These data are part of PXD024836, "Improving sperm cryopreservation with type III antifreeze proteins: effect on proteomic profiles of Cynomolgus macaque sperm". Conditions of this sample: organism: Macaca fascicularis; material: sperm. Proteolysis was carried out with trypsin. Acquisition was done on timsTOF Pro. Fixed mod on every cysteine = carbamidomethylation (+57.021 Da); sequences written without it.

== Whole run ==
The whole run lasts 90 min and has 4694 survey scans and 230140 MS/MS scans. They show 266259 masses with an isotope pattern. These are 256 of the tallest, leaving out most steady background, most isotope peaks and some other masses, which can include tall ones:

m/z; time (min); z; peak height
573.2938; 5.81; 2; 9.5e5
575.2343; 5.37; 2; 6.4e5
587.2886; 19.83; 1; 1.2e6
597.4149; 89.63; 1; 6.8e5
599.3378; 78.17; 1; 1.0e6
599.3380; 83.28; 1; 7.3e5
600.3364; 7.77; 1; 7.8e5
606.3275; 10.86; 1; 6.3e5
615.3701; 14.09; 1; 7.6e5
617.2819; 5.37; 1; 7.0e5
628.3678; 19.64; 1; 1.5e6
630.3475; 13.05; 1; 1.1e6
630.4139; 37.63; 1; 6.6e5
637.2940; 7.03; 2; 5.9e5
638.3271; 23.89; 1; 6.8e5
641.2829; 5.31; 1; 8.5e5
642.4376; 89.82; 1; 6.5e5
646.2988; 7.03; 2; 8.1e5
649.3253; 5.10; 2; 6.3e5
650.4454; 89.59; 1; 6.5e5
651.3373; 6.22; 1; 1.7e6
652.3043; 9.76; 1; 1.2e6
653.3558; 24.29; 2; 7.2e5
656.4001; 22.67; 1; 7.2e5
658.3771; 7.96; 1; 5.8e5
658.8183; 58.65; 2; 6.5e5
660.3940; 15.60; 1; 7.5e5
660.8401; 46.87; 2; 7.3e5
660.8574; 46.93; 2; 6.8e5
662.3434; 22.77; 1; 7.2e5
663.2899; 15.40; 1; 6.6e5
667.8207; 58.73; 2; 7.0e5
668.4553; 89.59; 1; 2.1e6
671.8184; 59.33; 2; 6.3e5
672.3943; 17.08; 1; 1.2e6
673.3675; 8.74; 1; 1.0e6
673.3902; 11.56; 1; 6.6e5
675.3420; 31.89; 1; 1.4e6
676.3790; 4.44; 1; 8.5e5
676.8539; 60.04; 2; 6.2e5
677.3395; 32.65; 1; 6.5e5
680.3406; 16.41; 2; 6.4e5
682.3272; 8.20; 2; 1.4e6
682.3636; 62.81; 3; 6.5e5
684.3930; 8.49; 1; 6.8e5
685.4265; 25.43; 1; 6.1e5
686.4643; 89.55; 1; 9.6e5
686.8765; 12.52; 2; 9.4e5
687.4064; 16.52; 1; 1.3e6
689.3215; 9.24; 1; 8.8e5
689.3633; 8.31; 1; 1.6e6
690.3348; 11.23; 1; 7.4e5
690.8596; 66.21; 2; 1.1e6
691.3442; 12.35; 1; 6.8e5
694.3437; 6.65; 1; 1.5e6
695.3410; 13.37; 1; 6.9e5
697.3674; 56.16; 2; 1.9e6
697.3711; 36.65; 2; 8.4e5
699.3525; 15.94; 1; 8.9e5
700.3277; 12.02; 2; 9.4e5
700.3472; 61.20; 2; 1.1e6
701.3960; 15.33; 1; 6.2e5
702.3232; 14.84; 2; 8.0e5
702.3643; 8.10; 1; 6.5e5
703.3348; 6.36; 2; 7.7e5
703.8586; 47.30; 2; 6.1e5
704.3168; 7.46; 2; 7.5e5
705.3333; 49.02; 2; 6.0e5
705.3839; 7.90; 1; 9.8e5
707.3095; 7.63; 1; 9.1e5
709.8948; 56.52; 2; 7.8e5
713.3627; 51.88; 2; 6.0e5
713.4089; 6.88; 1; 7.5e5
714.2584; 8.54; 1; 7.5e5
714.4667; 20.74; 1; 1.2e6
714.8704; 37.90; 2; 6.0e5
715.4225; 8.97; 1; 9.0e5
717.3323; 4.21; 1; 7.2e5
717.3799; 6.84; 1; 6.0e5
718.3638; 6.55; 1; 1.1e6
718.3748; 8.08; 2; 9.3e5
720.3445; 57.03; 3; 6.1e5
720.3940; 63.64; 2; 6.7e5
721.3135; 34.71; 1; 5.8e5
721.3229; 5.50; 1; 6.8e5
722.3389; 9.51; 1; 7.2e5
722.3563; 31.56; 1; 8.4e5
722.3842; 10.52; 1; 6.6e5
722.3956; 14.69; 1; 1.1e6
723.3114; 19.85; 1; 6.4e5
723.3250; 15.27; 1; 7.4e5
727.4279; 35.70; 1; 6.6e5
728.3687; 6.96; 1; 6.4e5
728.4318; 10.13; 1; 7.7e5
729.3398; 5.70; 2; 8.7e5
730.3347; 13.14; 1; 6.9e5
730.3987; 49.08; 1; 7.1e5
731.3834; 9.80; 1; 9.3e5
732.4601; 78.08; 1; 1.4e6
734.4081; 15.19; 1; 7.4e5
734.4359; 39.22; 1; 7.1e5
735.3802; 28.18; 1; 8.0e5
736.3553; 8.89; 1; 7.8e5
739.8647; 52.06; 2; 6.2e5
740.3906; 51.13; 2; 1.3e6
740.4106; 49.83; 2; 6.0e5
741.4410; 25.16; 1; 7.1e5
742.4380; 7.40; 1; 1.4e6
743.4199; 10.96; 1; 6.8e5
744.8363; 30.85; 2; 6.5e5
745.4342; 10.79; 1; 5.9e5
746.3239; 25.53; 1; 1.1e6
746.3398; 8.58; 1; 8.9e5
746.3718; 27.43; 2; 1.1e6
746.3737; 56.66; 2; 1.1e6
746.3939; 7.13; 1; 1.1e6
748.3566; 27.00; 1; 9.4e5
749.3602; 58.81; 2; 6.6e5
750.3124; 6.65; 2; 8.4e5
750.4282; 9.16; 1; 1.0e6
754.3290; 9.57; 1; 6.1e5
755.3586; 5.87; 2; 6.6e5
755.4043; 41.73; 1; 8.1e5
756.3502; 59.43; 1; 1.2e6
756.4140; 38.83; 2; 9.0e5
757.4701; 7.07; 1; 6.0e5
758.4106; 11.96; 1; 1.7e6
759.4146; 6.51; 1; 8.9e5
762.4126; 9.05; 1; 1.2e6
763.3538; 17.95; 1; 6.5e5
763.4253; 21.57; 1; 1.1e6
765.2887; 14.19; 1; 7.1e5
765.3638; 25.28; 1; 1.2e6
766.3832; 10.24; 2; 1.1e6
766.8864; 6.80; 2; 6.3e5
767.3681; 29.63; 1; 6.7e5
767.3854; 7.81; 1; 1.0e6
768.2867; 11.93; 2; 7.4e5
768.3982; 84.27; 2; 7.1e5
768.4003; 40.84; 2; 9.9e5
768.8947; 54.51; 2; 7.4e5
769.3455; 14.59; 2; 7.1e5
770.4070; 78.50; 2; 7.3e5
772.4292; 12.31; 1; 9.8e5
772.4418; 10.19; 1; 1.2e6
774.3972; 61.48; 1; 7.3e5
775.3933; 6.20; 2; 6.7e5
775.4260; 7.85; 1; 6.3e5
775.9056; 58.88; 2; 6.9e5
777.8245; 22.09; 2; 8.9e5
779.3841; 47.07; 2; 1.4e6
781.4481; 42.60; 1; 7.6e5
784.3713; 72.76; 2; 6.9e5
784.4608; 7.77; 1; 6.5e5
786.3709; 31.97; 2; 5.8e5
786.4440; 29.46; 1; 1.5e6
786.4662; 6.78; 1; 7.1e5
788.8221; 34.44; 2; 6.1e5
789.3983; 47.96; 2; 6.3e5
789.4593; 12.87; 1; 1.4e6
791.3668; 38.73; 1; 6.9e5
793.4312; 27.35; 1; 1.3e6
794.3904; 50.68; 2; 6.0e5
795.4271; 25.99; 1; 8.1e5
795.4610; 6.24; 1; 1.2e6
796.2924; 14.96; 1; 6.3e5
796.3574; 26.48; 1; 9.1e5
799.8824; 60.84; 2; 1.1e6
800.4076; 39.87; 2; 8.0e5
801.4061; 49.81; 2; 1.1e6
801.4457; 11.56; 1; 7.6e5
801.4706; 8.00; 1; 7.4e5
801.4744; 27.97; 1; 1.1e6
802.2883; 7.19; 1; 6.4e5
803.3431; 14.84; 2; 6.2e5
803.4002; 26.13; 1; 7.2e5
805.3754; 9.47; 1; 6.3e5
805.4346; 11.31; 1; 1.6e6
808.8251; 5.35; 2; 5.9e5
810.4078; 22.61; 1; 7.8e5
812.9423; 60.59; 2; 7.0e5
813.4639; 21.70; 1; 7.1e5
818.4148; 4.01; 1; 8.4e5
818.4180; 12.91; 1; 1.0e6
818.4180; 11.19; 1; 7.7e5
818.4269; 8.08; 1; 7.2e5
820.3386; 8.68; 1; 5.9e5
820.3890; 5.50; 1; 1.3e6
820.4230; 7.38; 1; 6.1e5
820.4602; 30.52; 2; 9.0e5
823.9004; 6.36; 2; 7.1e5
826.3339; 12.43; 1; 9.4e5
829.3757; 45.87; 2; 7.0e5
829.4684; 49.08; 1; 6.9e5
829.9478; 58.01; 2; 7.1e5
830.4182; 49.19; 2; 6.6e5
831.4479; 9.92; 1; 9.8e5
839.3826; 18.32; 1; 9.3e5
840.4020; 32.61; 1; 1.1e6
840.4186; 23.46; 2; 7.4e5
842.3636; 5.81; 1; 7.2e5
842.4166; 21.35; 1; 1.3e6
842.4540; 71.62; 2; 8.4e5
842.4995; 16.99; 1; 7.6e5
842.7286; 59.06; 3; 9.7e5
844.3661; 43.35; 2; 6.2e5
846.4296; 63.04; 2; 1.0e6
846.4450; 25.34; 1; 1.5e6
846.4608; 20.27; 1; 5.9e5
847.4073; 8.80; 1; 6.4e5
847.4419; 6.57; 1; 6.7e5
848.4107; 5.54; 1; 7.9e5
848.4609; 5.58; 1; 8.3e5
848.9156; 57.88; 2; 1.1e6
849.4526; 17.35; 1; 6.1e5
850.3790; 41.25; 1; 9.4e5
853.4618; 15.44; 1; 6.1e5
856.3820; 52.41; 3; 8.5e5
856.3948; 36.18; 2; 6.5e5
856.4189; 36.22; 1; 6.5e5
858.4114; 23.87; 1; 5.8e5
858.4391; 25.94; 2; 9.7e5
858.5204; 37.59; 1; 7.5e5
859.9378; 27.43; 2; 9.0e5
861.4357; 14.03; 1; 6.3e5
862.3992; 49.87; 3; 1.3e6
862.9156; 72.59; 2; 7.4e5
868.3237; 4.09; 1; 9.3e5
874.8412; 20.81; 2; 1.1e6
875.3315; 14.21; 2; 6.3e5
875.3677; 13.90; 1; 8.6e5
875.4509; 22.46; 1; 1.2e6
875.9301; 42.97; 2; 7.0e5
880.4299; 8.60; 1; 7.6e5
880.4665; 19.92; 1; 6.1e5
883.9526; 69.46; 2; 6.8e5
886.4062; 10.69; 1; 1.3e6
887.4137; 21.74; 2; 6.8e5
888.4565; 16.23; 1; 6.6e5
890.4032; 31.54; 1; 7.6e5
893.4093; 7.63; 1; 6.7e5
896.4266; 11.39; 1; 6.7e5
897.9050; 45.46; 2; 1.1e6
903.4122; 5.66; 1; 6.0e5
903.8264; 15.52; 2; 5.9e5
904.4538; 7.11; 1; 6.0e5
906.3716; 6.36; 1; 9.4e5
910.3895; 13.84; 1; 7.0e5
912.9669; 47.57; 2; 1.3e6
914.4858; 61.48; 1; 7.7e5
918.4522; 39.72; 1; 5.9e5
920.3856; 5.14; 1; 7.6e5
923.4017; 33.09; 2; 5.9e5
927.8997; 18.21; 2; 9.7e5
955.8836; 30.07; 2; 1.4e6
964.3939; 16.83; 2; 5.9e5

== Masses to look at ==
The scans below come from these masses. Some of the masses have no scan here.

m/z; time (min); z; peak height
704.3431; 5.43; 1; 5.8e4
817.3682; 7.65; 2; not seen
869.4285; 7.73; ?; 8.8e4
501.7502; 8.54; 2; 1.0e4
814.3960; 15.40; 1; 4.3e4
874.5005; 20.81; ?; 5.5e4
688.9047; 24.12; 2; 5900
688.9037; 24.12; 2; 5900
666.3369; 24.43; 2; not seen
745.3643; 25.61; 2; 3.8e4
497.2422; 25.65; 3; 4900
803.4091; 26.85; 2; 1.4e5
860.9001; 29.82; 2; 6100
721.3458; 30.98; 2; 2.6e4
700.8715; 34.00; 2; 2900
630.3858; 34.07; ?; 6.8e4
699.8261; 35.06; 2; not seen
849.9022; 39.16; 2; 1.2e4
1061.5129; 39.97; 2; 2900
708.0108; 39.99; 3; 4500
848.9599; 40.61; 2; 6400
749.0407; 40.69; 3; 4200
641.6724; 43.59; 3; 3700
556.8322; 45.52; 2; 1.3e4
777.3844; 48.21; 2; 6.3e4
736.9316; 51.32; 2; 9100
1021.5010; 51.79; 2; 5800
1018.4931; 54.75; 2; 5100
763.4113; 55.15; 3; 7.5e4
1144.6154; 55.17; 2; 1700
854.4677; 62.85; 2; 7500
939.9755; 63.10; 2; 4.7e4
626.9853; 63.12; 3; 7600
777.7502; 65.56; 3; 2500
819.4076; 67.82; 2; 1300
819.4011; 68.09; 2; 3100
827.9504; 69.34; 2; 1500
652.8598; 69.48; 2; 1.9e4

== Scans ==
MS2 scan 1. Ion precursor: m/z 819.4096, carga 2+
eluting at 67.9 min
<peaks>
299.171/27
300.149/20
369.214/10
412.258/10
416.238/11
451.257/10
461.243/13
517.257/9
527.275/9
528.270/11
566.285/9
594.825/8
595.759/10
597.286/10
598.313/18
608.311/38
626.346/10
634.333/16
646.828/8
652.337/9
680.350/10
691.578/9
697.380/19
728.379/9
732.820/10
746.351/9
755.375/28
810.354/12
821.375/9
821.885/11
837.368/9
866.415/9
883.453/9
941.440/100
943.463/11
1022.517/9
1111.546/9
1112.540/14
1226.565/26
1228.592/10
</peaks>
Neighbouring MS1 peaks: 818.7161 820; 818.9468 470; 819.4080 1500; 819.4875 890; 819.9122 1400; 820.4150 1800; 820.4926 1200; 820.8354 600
Top hit: ANLLDAVGEFGTFQR
Assignment confidence: confident
Annotation: y_5 (608.311), y_6 (755.375), y_8 (941.440), y_10 (1111.546), y_11 (1226.565), b_3 (299.171), b_4 (412.258), b_5 (527.275), b_6 (598.313), b_7 (697.380), b_9 (883.453), b_7-NH3 (680.350), b_9-NH3 (866.415)

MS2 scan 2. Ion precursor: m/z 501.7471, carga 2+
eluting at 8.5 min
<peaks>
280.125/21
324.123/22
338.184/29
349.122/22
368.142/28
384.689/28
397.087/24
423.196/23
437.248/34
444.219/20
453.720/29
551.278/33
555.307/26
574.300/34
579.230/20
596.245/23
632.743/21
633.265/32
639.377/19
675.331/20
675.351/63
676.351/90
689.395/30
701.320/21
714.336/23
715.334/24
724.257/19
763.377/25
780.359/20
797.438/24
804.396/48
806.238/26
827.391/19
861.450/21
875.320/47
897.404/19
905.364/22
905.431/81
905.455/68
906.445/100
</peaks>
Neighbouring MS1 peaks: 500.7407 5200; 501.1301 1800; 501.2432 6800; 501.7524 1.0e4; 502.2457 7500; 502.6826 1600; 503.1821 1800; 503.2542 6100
Top hit: PTETHYVR
Assignment confidence: confident
Annotation: y_3 (437.248), y_4 (574.300), y_5 (675.351), y_5++ (338.184), y_6 (804.396), y_7 (905.455), y_7-H2O++ (444.219)

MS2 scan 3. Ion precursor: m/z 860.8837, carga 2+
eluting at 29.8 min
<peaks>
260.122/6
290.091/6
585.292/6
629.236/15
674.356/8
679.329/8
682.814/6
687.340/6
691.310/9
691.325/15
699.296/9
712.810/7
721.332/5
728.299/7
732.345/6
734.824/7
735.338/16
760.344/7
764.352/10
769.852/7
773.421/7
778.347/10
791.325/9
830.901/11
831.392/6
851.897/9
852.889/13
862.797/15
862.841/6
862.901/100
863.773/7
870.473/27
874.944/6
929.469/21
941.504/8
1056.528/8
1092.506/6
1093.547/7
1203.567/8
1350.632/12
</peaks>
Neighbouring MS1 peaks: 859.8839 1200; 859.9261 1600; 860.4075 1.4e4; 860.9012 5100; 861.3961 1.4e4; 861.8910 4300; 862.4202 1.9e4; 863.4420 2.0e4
Top hit: LEELGHHIYSSDSSF
Assignment confidence: probable
Annotation: y_6 (629.236), b_6 (679.329), b_8 (929.469), b_12++ (691.325), b_13++ (734.824), b_14++ (778.347), p-H2O++ (851.897)

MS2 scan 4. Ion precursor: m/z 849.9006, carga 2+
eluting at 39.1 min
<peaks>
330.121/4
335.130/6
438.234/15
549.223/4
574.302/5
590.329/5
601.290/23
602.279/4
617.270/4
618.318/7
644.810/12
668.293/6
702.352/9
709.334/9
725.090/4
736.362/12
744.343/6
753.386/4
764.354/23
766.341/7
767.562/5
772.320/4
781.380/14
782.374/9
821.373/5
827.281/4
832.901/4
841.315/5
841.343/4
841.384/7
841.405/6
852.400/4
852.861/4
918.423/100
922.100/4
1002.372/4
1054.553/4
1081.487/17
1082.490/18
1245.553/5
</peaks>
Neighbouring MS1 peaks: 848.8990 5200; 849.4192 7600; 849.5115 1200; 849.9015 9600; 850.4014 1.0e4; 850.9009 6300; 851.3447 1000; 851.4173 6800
Top hit: GLIGNYYPGPGNYGEK
Assignment confidence: probable
Annotation: y_7 (764.354), y_8 (821.373), y_9 (918.423), y_10 (1081.487), b_6 (618.318), b_7 (781.380), b_5-NH3 (438.234), b_6-NH3 (601.290), a_7 (753.386), p-NH3++ (841.384), GNY internal (335.130), y_10 M+1 (1082.490)

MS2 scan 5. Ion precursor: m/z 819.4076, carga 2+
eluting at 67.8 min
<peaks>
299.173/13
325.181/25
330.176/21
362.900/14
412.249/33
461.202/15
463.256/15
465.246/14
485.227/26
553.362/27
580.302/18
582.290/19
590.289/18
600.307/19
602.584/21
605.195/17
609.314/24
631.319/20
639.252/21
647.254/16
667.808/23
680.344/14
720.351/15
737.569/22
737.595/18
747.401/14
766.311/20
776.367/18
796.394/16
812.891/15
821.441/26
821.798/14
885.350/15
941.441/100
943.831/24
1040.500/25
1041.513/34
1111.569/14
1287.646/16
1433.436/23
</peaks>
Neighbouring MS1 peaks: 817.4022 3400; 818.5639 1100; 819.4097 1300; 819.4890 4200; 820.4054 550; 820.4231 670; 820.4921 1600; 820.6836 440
Same precursor as scan 1 and at about the same time. Shared peaks include scan 1's b_3, b_4, y_8 and y_10.
Top hit: ANLLDAVGEFGTFQR
Assignment confidence: likely
Annotation: y_8 (941.441), y_9 (1040.500), y_10 (1111.569), b_3 (299.173), b_4 (412.249), y_5-H2O (590.289), b_6-H2O (580.302), b_7-NH3 (680.344)

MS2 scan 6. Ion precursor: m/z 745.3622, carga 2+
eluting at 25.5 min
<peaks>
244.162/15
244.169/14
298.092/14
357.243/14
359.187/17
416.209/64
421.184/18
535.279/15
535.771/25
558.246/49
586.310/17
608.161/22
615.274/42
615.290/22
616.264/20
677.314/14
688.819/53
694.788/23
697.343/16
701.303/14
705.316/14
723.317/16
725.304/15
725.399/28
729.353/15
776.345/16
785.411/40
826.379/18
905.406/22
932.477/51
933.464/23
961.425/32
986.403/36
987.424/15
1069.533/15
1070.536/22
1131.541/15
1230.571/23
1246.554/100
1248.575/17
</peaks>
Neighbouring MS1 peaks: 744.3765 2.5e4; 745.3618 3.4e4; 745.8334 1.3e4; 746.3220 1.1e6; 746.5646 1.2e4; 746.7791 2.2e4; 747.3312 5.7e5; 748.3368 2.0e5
Top hit: IFCHFAQGIGDPK
Assignment confidence: confident
Annotation: y_2 (244.169), y_3 (359.187), y_4 (416.209), y_6 (586.310), y_8 (785.411), y_9 (932.477), y_10 (1069.533), y_10++ (535.279), y_11++ (615.290), y_12++ (688.819), b_3 (421.184), b_4 (558.246), b_5 (705.316), b_6 (776.345), b_8 (961.425), b_10 (1131.541), b_11 (1246.554), y_7-NH3 (697.343), b_11-NH3++ (615.274), a_5 (677.314), CH internal (298.092)

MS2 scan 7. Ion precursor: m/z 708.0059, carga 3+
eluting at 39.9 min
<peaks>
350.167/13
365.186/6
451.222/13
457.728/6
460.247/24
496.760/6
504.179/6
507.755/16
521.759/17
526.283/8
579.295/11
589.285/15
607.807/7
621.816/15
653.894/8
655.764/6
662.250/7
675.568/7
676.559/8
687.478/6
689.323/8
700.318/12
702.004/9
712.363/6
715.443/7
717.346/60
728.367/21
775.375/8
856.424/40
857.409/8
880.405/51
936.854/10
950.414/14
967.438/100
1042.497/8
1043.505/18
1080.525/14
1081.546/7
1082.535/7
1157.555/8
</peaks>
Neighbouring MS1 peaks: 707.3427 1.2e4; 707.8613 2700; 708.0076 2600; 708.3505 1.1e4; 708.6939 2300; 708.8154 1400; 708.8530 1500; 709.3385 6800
Top hit: KPNQPYQWLSYQEVADR
Assignment confidence: confident
Annotation: y_4 (460.247), y_5 (589.285), y_6 (717.346), y_7 (880.405), y_8 (967.438), y_9 (1080.525), b_6 (728.367), b_7 (856.424), b_8 (1042.497), b_8++ (521.759), b_10++ (621.816), y_6-NH3 (700.318), y_6-H2O++ (350.167), y_8-NH3 (950.414), y_11-NH3++ (689.323), b_4-NH3 (451.222), p-H2O+++ (702.004), PYQWLS internal (775.375)

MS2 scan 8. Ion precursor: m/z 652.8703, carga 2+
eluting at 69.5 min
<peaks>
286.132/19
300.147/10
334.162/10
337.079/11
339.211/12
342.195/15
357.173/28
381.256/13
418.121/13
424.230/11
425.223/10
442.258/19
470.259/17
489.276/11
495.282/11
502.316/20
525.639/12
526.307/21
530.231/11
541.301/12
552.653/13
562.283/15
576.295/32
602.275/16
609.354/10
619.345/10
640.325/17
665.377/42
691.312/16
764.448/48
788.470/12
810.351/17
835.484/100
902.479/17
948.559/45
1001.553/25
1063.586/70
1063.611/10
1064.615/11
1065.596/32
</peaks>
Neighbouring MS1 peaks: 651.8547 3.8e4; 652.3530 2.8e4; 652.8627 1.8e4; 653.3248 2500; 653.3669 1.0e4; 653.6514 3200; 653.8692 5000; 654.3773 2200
Top hit: AGIDLAVYEILK
Assignment confidence: confident
Annotation: y_4 (502.316), y_5 (665.377), y_6 (764.448), y_7 (835.484), y_8 (948.559), y_9 (1063.611), b_4 (357.173), b_5 (470.259), b_6 (541.301), a_5 (442.258), y_9 M+1 (1064.615)

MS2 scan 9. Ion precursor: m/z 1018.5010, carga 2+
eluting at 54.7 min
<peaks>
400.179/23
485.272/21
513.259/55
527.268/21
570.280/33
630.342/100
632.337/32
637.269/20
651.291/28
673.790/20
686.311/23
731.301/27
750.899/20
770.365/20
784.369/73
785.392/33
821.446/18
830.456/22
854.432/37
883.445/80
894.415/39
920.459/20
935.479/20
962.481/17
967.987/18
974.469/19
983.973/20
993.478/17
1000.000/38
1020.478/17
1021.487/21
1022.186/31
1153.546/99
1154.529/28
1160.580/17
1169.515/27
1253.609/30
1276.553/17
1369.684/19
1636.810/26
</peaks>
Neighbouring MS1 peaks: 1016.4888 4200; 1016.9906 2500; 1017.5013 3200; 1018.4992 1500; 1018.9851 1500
Top hit: AQEALGDVVYCSLPEVGTK
Assignment confidence: probable
Annotation: y_6 (630.342), y_8 (830.456), y_10 (1153.546), y_15 (1636.810), y_16++ (854.432), b_4 (400.179), b_5 (513.259), b_6 (570.280), b_8 (784.369), b_9 (883.445), y_18-NH3++ (974.469), b_12-NH3 (1276.553)

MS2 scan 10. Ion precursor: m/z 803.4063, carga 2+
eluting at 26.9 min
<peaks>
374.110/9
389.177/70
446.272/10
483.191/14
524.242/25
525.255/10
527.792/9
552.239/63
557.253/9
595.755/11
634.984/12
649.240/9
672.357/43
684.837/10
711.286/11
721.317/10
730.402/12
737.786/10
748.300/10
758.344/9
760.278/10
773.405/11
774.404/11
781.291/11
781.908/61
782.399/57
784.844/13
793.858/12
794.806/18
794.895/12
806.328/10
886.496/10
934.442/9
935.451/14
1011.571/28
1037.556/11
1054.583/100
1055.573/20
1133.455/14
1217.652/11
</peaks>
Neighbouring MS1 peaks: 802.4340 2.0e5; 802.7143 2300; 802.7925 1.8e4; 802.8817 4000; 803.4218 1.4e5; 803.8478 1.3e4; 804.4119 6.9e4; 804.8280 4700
Top hit: PYQYPALTPEQK(+43.01)K
Assignment confidence: likely
Alternatives: PYQYPALTPEQKK(+43.01), unlikely
The peaks do not settle the modification site.
Annotation, taking the likeliest candidate: y_3 (446.272), y_5 (672.357), y_6 (773.405), y_7 (886.496), y_9 (1054.583), y_9++ (527.792), y_10 (1217.652), b_3 (389.177), b_4 (552.239), b_8 (934.442), y_9-NH3 (1037.556), a_4 (524.242), p-NH3++ (794.895)

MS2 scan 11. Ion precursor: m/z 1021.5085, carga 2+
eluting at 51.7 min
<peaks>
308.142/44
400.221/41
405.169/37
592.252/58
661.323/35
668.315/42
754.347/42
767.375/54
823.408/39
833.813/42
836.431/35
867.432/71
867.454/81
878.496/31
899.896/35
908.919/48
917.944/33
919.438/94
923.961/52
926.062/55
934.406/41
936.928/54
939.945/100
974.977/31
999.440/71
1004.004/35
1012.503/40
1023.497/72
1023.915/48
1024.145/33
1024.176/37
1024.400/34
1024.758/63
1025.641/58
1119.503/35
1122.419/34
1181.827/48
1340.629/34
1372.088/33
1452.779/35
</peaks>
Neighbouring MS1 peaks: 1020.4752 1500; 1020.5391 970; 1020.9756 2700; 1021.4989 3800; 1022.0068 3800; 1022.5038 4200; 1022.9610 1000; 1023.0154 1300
Top hit: no peptide assigned

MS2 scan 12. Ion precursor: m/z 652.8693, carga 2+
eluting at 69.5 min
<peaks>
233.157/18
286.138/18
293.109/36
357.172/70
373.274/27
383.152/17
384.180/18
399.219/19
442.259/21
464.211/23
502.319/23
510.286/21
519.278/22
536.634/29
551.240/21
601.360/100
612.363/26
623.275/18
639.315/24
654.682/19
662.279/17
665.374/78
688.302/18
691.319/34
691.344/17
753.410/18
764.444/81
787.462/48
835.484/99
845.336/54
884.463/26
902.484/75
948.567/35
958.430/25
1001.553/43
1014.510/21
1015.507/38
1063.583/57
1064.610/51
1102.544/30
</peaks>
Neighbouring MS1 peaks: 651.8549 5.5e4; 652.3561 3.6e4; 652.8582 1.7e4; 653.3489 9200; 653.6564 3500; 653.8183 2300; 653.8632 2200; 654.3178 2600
Same precursor as scan 8 and at about the same time. The peaks in common include that scan's b_4, y_4, y_5, y_6, y_7 and y_8.
Top hit: AGIDLAVYEILK
Assignment confidence: confident
Annotation: y_3 (373.274), y_4 (502.319), y_5 (665.374), y_6 (764.444), y_7 (835.484), y_8 (948.567), y_9 (1063.583), b_4 (357.172), GID internal (286.138), GIDL internal (399.219), YEIL internal (519.278)

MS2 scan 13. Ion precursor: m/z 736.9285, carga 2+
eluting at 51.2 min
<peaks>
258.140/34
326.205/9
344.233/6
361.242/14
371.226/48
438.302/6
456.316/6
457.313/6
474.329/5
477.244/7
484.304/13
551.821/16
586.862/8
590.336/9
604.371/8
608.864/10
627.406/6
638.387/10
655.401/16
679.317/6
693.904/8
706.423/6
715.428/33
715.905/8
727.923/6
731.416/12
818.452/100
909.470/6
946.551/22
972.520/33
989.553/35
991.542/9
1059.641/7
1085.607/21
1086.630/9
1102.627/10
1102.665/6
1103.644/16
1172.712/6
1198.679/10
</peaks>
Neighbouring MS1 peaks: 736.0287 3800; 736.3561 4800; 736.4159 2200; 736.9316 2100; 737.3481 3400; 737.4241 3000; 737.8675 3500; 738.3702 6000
Top hit: SGLLLK(+43.01)SQELLTK
Assignment confidence: probable
Annotation: y_3 (361.242), y_4 (474.329), y_6 (731.416), y_7 (818.452), y_8 (989.553), y_9 (1102.665), y_9++ (551.821), b_3 (258.140), b_4 (371.226), b_5 (484.304), b_6 (655.401), y_4-H2O (456.316), y_8-NH3 (972.520), y_9-NH3 (1085.607), y_10-NH3 (1198.679), b_6-NH3 (638.387), p-H2O++ (727.923)

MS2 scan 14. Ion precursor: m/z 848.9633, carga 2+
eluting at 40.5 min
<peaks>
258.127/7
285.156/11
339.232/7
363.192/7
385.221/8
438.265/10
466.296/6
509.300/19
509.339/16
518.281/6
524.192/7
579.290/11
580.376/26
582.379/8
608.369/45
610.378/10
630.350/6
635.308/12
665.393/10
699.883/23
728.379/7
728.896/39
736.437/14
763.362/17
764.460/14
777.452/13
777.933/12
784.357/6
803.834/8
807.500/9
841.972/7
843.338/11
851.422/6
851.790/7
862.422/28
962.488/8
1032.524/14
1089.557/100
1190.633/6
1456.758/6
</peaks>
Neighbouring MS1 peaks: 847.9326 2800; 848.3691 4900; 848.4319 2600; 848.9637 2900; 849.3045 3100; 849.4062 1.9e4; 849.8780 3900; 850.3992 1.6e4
Top hit: AAVGPLVGAVVQGTNSTR
Assignment confidence: confident
Annotation: y_3 (363.192), y_6 (635.308), y_7 (763.362), y_8 (862.422), y_10 (1032.524), y_11 (1089.557), y_14++ (699.883), y_15++ (728.379), y_16++ (777.933), b_6 (509.300), b_7 (608.369), b_8 (665.393), b_9 (736.437), a_7 (580.376), PLVGA internal (438.265)

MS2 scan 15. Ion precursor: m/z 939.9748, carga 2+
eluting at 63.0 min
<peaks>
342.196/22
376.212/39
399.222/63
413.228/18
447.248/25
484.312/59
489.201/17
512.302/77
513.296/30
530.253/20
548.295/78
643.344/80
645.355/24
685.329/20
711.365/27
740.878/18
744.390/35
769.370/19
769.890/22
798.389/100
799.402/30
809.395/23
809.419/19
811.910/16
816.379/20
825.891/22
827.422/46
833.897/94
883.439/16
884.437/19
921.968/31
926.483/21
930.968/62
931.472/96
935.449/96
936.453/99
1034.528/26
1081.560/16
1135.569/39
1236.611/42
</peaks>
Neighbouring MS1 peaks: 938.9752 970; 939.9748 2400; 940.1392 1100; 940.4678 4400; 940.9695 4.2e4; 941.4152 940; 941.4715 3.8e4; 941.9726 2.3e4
Top hit: IVEGLMTTVHSYTATQK
Assignment confidence: confident
Annotation: y_3 (376.212), y_4 (447.248), y_5 (548.295), y_6 (711.365), y_7 (798.389), y_8 (935.449), y_9 (1034.528), y_10 (1135.569), y_11 (1236.611), y_13++ (740.878), y_14++ (769.370), y_15++ (833.897), y_16++ (883.439), b_3 (342.196), b_4 (399.222), b_5 (512.302), b_6 (643.344), b_7 (744.390), b_10 (1081.560), b_8-H2O (827.422), b_9-H2O (926.483), a_5 (484.312), p-H2O++ (930.968), p-NH3++ (931.472), HSYT internal (489.201), y_8 M+1 (936.453)

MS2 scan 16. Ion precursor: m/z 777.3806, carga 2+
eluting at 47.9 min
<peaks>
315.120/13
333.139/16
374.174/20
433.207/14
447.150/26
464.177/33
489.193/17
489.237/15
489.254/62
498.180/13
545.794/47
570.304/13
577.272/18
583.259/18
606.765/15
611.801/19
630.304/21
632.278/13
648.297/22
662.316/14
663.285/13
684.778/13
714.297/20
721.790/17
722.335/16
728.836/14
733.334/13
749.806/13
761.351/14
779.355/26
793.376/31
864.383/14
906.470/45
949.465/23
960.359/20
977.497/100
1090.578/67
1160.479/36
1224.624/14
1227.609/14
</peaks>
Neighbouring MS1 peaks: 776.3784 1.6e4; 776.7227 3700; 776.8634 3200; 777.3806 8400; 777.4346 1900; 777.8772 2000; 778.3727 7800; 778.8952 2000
Top hit: IGEHTPSALAIMENA
Assignment confidence: likely
Annotation: y_3 (333.139), y_4 (464.177), y_5 (577.272), y_6 (648.297), b_7 (722.335), b_8 (793.376), b_9 (906.470), b_10 (977.497), b_10++ (489.254), b_11 (1090.578), b_11++ (545.794), y_4-NH3 (447.150), IME internal (374.174)

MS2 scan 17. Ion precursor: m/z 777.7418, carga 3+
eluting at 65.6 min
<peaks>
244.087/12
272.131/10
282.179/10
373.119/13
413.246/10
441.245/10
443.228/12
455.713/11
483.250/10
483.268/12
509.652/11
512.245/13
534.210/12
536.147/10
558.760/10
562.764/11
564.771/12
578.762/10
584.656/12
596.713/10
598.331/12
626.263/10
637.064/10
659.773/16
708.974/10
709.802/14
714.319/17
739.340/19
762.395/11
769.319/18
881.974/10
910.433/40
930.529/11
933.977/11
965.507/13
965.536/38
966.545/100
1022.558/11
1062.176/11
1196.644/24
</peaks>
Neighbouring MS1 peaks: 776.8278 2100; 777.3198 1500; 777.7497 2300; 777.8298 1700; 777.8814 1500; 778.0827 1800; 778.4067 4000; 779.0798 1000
Top hit: unknown

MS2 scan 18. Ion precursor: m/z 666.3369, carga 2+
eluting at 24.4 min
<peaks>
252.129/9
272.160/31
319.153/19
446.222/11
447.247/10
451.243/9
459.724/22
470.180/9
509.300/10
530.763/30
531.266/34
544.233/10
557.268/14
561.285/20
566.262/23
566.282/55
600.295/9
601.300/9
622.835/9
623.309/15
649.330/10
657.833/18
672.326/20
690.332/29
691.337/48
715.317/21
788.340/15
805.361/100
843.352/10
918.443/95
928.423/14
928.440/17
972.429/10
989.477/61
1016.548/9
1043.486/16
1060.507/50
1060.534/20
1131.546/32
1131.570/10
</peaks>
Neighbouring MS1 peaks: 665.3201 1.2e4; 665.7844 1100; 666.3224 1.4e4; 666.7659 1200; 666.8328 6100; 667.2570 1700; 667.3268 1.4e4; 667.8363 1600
Top hit: SLAAALDENKDGK
Assignment confidence: confident
Annotation: y_3 (319.153), y_4 (447.247), y_5 (561.285), y_6 (690.332), y_7 (805.361), y_8 (918.443), y_8++ (459.724), y_9 (989.477), y_10 (1060.534), y_10++ (530.763), y_11 (1131.570), y_11++ (566.282), y_12++ (622.835), b_3 (272.160), y_6-H2O (672.326), y_7-NH3 (788.340), y_10-NH3 (1043.486), y_11-H2O++ (557.268), b_6-H2O (509.300), p-NH3++ (657.833), y_10++ M+1 (531.266)

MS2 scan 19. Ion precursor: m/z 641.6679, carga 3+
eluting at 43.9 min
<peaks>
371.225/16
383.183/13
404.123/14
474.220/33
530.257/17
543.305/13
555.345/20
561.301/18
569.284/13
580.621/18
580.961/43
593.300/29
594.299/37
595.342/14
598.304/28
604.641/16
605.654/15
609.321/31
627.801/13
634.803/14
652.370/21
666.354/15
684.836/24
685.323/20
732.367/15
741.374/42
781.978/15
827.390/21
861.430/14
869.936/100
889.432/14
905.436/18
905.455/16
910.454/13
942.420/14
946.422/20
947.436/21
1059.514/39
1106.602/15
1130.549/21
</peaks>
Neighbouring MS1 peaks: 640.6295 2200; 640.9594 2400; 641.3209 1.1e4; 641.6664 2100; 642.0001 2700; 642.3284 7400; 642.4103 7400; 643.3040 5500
Top hit: LAGSLLTHALESHAEAFR
Assignment confidence: confident
Annotation: y_5 (593.300), y_8 (946.422), y_9 (1059.514), y_9++ (530.257), y_10 (1130.549), y_12++ (684.836), y_13++ (741.374), y_16++ (869.936), y_17++ (905.455), b_6 (555.345), b_11 (1106.602), y_13-H2O++ (732.367), y_16-NH3++ (861.430), GSLL internal (371.225)

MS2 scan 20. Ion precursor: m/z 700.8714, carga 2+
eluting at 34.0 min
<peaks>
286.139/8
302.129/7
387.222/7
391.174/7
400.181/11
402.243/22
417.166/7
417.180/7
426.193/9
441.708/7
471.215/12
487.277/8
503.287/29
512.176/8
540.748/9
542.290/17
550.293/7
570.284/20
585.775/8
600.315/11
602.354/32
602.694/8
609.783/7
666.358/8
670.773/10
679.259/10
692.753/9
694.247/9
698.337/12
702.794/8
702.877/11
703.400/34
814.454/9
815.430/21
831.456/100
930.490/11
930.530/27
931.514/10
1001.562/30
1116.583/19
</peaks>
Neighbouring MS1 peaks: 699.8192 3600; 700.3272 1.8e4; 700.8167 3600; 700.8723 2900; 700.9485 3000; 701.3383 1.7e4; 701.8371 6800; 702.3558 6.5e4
Top hit: AGGVDAVQTVTGGLR
Assignment confidence: confident
Annotation: y_4 (402.243), y_5 (503.287), y_6 (602.354), y_7 (703.400), y_8 (831.456), y_9 (930.530), y_10 (1001.562), y_11 (1116.583), b_5 (400.181), b_6 (471.215), b_7 (570.284), b_8 (698.337), y_11-NH3++ (550.293), a_7 (542.290), VDA internal (286.139)

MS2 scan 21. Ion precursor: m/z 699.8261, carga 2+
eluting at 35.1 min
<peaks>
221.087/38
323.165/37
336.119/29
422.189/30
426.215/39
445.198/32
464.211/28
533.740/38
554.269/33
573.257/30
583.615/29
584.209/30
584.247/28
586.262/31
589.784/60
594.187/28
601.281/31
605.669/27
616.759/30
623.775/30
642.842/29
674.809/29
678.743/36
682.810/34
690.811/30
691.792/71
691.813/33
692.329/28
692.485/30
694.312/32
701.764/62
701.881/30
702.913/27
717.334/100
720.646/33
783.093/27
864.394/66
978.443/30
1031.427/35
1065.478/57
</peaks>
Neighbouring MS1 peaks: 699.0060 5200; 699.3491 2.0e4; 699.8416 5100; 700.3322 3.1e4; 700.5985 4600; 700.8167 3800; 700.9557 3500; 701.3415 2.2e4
Top hit: YGLSNFYQNHR
Assignment confidence: confident
Annotation: y_3 (426.215), y_4 (554.269), y_5 (717.334), y_6 (864.394), y_7 (978.443), y_8 (1065.478), y_9++ (589.784), b_2 (221.087), p-H2O++ (690.811)

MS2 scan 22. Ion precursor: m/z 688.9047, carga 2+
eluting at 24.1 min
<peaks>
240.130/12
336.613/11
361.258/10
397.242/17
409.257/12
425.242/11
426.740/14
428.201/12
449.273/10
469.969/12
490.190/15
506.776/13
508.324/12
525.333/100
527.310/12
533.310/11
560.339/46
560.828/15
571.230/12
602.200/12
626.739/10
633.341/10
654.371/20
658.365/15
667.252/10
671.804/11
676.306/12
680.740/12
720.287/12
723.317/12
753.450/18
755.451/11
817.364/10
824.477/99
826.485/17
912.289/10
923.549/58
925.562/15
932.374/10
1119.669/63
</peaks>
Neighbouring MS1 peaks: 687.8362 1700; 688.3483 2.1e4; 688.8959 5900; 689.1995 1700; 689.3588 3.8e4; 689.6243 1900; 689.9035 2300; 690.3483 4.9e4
Top hit: KEPVVAVEPPLAK
Assignment confidence: confident
Annotation: y_5 (525.333), y_6 (654.371), y_7 (753.450), y_8 (824.477), y_9 (923.549), y_11 (1119.669), y_11++ (560.339), b_8++ (426.740), b_2-H2O (240.130)

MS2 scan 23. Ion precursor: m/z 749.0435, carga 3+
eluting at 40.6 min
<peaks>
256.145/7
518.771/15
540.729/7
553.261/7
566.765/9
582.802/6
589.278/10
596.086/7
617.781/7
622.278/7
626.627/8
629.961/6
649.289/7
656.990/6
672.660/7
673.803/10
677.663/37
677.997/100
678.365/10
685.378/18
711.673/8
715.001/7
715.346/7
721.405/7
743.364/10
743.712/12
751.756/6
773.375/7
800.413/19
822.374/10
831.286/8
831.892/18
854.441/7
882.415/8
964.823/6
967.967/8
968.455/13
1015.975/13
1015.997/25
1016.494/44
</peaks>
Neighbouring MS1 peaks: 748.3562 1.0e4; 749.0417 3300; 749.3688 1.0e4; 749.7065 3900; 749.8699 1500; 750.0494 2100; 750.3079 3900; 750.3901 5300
Top hit: LTPGLTHTMEQHVDPEALQK
Assignment confidence: probable
Annotation: y_6 (685.378), y_7 (800.413), y_9++ (518.771), y_10++ (582.802), y_14++ (831.892), y_15++ (882.415), y_18++ (1015.997), y_18+++ (677.663), p-NH3+++ (743.364), y_18++ M+1 (1016.494)

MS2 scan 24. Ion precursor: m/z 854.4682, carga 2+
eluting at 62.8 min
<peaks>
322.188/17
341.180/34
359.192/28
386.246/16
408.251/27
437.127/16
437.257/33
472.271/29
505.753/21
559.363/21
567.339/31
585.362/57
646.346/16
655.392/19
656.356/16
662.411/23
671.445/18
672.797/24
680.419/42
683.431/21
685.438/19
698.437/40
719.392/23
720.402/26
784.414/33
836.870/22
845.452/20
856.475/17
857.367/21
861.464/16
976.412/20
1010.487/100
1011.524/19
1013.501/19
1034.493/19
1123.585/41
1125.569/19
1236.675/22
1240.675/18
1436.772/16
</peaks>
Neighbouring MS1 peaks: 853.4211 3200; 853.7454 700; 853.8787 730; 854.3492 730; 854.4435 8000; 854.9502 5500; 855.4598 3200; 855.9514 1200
Top hit: SLASLLLPEEPVHFR
Assignment confidence: confident
Annotation: y_2 (322.188), y_6 (784.414), y_8 (1010.487), y_8++ (505.753), y_9 (1123.585), y_10 (1236.675), y_12 (1436.772), b_4 (359.192), b_5 (472.271), b_6 (585.362), b_7 (698.437), b_4-H2O (341.180), b_6-H2O (567.339)

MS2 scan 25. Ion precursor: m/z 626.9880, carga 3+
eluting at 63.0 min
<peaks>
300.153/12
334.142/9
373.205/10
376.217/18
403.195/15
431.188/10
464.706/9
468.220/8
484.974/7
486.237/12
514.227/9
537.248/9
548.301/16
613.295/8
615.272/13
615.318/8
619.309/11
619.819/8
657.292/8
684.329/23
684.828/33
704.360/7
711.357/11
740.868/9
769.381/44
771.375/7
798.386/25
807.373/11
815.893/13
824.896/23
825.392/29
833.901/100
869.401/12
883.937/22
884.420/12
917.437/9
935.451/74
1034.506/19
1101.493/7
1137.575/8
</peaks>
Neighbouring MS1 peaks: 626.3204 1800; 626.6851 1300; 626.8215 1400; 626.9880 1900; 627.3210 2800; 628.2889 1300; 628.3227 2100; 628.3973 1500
Same neutral mass as scan 15, in a different charge state and at about the same time. The peaks in common include that scan's y_5, y_6, y_7, y_8, y_9, y_13++, y_14++ and y_15++.
Top hit: IVEGLMTTVHSYTATQK
Assignment confidence: confident
Annotation: y_3 (376.217), y_5 (548.301), y_6 (711.357), y_7 (798.386), y_8 (935.451), y_8++ (468.220), y_9 (1034.506), y_12++ (684.329), y_13++ (740.868), y_14++ (769.381), y_15++ (833.901), y_8-H2O (917.437), y_15-H2O++ (824.896), y_15-NH3++ (825.392), EGL internal (300.153), MTT internal (334.142), GLMT internal (403.195), y_12++ M+1 (684.828)

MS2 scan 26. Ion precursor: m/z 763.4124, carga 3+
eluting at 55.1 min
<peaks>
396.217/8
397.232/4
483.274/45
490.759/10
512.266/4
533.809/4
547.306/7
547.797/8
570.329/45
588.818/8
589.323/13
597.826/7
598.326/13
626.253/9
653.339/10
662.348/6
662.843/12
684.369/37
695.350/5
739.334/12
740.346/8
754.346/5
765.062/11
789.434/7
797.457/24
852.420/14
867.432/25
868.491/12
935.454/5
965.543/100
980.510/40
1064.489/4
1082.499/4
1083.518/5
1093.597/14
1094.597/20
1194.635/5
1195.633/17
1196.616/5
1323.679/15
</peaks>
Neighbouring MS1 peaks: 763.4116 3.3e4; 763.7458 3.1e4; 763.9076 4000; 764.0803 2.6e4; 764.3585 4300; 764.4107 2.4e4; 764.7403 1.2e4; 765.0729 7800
Top hit: LKPCDGPVLITEPALNPLANR
Assignment confidence: probable
Annotation: y_5 (570.329), y_6 (684.369), y_7 (797.457), y_8 (868.491), y_9 (965.543), y_9++ (483.274), y_10 (1094.597), y_10++ (547.797), y_11 (1195.633), y_11++ (598.326), b_8 (867.432), b_9 (980.510), b_9++ (490.759), b_10 (1093.597), b_10++ (547.306), b_11 (1194.635), b_11++ (597.826), b_12 (1323.679), b_12++ (662.348), b_11-H2O++ (588.818), b_11-NH3++ (589.323), b_12-H2O++ (653.339), PALN internal (396.217), PCDGPV internal (626.253)

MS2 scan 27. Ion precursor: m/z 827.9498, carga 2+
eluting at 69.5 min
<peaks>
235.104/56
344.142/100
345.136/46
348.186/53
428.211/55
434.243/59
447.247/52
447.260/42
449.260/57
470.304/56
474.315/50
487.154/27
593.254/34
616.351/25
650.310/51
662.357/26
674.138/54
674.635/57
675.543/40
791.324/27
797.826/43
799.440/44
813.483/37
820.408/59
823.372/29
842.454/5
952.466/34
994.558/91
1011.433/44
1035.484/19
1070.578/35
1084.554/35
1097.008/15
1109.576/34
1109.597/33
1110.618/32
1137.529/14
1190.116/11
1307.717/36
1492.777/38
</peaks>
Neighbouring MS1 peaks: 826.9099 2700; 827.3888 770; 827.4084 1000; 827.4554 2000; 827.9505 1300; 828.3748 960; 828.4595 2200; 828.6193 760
Top hit: SFLVVDPQALDPVVR
Assignment confidence: confident
Annotation: y_4 (470.304), y_8++ (449.260), y_9 (994.558), y_10 (1109.597), y_12 (1307.717), b_2 (235.104), b_3 (348.186), b_4 (447.260), b_10 (1070.578), QALD internal (428.211)

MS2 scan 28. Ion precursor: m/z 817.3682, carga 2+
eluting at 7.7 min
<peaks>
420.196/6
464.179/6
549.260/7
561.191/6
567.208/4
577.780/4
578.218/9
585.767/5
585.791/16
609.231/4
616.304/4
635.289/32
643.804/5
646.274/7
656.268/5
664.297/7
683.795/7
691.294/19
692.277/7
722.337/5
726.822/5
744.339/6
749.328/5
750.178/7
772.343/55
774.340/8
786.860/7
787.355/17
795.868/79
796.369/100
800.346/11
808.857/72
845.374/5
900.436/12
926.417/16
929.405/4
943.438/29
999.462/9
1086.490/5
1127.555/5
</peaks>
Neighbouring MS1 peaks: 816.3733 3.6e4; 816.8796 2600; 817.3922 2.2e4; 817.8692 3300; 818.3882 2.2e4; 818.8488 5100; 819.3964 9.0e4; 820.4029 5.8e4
Top hit: FSNDNIK(+43.01)HSQNMR
Assignment confidence: probable
Annotation: y_3 (420.196), y_5 (635.289), y_6 (772.343), y_7 (943.438), y_9++ (585.791), b_4 (464.179), b_5 (578.218), b_6 (691.294), b_8 (999.462), b_9 (1086.490), y_7-NH3 (926.417), b_5-NH3 (561.191), b_7-NH3 (845.374), p-NH3++ (808.857)

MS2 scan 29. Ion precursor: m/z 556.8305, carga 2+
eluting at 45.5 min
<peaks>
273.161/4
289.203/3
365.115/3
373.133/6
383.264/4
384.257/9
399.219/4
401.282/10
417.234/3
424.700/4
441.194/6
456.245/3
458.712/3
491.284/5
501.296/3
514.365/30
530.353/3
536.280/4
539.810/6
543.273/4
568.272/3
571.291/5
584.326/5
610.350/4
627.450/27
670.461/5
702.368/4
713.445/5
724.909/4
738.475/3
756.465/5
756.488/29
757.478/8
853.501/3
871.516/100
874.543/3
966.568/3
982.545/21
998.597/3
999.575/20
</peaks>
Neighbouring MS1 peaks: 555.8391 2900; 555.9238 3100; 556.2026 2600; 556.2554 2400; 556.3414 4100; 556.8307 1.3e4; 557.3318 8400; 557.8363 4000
Top hit: IQDEIILLR
Assignment confidence: confident
Annotation: y_3 (401.282), y_4 (514.365), y_5 (627.450), y_6 (756.488), y_7 (871.516), y_8 (999.575), y_3-NH3 (384.257), y_6-H2O (738.475), y_7-H2O (853.501), y_8-NH3 (982.545), y_8-H2O++ (491.284), QDE internal (373.133)

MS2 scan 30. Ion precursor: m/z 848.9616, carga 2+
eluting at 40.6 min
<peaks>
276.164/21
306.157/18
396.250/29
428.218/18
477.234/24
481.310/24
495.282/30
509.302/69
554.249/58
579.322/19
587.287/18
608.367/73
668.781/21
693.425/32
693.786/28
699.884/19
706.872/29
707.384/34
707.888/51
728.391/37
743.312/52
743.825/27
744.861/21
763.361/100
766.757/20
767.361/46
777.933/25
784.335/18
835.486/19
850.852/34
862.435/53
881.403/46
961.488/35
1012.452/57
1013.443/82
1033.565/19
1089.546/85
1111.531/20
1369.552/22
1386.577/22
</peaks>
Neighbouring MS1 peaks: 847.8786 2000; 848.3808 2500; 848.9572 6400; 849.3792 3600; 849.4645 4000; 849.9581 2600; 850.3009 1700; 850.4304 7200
Same precursor as scan 14 and at about the same time. Shared peaks include that scan's b_6, b_7, y_7, y_8, y_11, y_14++, y_15++ and y_16++.
Top hit: AAVGPLVGAVVQGTNSTR
Assignment confidence: confident
Annotation: y_2 (276.164), y_4 (477.234), y_7 (763.361), y_8 (862.435), y_9 (961.488), y_11 (1089.546), y_14++ (699.884), y_15++ (728.391), y_16++ (777.933), b_6 (509.302), b_7 (608.367), b_10 (835.486), a_6 (481.310)

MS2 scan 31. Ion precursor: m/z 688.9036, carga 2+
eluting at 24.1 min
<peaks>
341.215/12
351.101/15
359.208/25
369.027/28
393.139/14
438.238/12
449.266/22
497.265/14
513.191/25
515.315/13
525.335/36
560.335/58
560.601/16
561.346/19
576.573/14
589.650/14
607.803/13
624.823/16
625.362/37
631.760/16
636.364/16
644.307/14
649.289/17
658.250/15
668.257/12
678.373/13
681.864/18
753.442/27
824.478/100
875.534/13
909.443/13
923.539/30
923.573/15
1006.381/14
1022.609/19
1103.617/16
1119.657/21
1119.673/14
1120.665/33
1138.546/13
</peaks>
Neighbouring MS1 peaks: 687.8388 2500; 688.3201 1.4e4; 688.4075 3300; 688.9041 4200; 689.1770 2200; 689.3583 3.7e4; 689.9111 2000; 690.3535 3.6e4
The same precursor as scan 22 and at about the same time. Recurring here: scan 22's y_5, y_7, y_8, y_9, y_11 and y_11++.
Top hit: KEPVVAVEPPLAK
Assignment confidence: confident
Annotation: y_5 (525.335), y_7 (753.442), y_8 (824.478), y_9 (923.539), y_10 (1022.609), y_11 (1119.673), y_11++ (560.335), y_6-H2O (636.364)

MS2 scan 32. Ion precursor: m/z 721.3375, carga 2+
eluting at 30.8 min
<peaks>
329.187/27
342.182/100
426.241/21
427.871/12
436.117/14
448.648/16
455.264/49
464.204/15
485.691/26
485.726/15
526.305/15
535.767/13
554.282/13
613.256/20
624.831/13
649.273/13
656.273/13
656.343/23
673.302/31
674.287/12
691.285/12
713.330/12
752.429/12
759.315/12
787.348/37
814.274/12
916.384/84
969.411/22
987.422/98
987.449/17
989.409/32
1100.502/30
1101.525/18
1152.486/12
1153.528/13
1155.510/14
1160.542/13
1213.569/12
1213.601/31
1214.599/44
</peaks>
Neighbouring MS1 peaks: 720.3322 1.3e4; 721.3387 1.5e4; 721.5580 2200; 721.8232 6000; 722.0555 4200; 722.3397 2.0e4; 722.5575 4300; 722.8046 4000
Top hit: LRQGCCGPSPGPR
Assignment confidence: probable
Annotation: y_3 (329.187), y_4 (426.241), y_9 (987.422), b_4 (455.264), y_9-H2O (969.411), y_9-NH3++ (485.691), b_11-H2O (1152.486)

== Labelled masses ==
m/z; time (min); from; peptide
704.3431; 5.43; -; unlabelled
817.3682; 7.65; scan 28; FSNDNIK(+43.01)HSQNMR
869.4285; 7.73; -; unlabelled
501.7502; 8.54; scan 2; PTETHYVR
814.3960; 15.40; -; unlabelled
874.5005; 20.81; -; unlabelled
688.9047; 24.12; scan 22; KEPVVAVEPPLAK
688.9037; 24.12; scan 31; KEPVVAVEPPLAK
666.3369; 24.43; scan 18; SLAAALDENKDGK
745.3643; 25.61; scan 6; IFCHFAQGIGDPK
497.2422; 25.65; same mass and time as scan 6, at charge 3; IFCHFAQGIGDPK
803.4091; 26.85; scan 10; PYQYPALTPEQK(+43.01)K (site uncertain)
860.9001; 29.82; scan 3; LEELGHHIYSSDSSF
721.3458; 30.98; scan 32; LRQGCCGPSPGPR
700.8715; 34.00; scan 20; AGGVDAVQTVTGGLR
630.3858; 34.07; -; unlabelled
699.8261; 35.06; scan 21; YGLSNFYQNHR
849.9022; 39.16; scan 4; GLIGNYYPGPGNYGEK
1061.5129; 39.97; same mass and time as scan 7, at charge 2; KPNQPYQWLSYQEVADR
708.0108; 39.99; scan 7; KPNQPYQWLSYQEVADR
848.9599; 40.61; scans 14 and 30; AAVGPLVGAVVQGTNSTR
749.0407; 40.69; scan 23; LTPGLTHTMEQHVDPEALQK
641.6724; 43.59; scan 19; LAGSLLTHALESHAEAFR
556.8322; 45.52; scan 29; IQDEIILLR
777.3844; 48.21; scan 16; IGEHTPSALAIMENA (uncertain)
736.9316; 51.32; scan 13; SGLLLK(+43.01)SQELLTK
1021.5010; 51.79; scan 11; unlabelled
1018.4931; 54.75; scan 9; AQEALGDVVYCSLPEVGTK
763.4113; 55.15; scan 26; LKPCDGPVLITEPALNPLANR
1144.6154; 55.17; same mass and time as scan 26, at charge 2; LKPCDGPVLITEPALNPLANR
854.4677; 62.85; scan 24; SLASLLLPEEPVHFR
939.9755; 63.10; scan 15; IVEGLMTTVHSYTATQK
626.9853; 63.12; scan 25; IVEGLMTTVHSYTATQK
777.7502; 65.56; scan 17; unlabelled
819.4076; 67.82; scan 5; ANLLDAVGEFGTFQR (uncertain)
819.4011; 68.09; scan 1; ANLLDAVGEFGTFQR
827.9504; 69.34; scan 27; SFLVVDPQALDPVVR
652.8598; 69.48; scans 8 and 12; AGIDLAVYEILK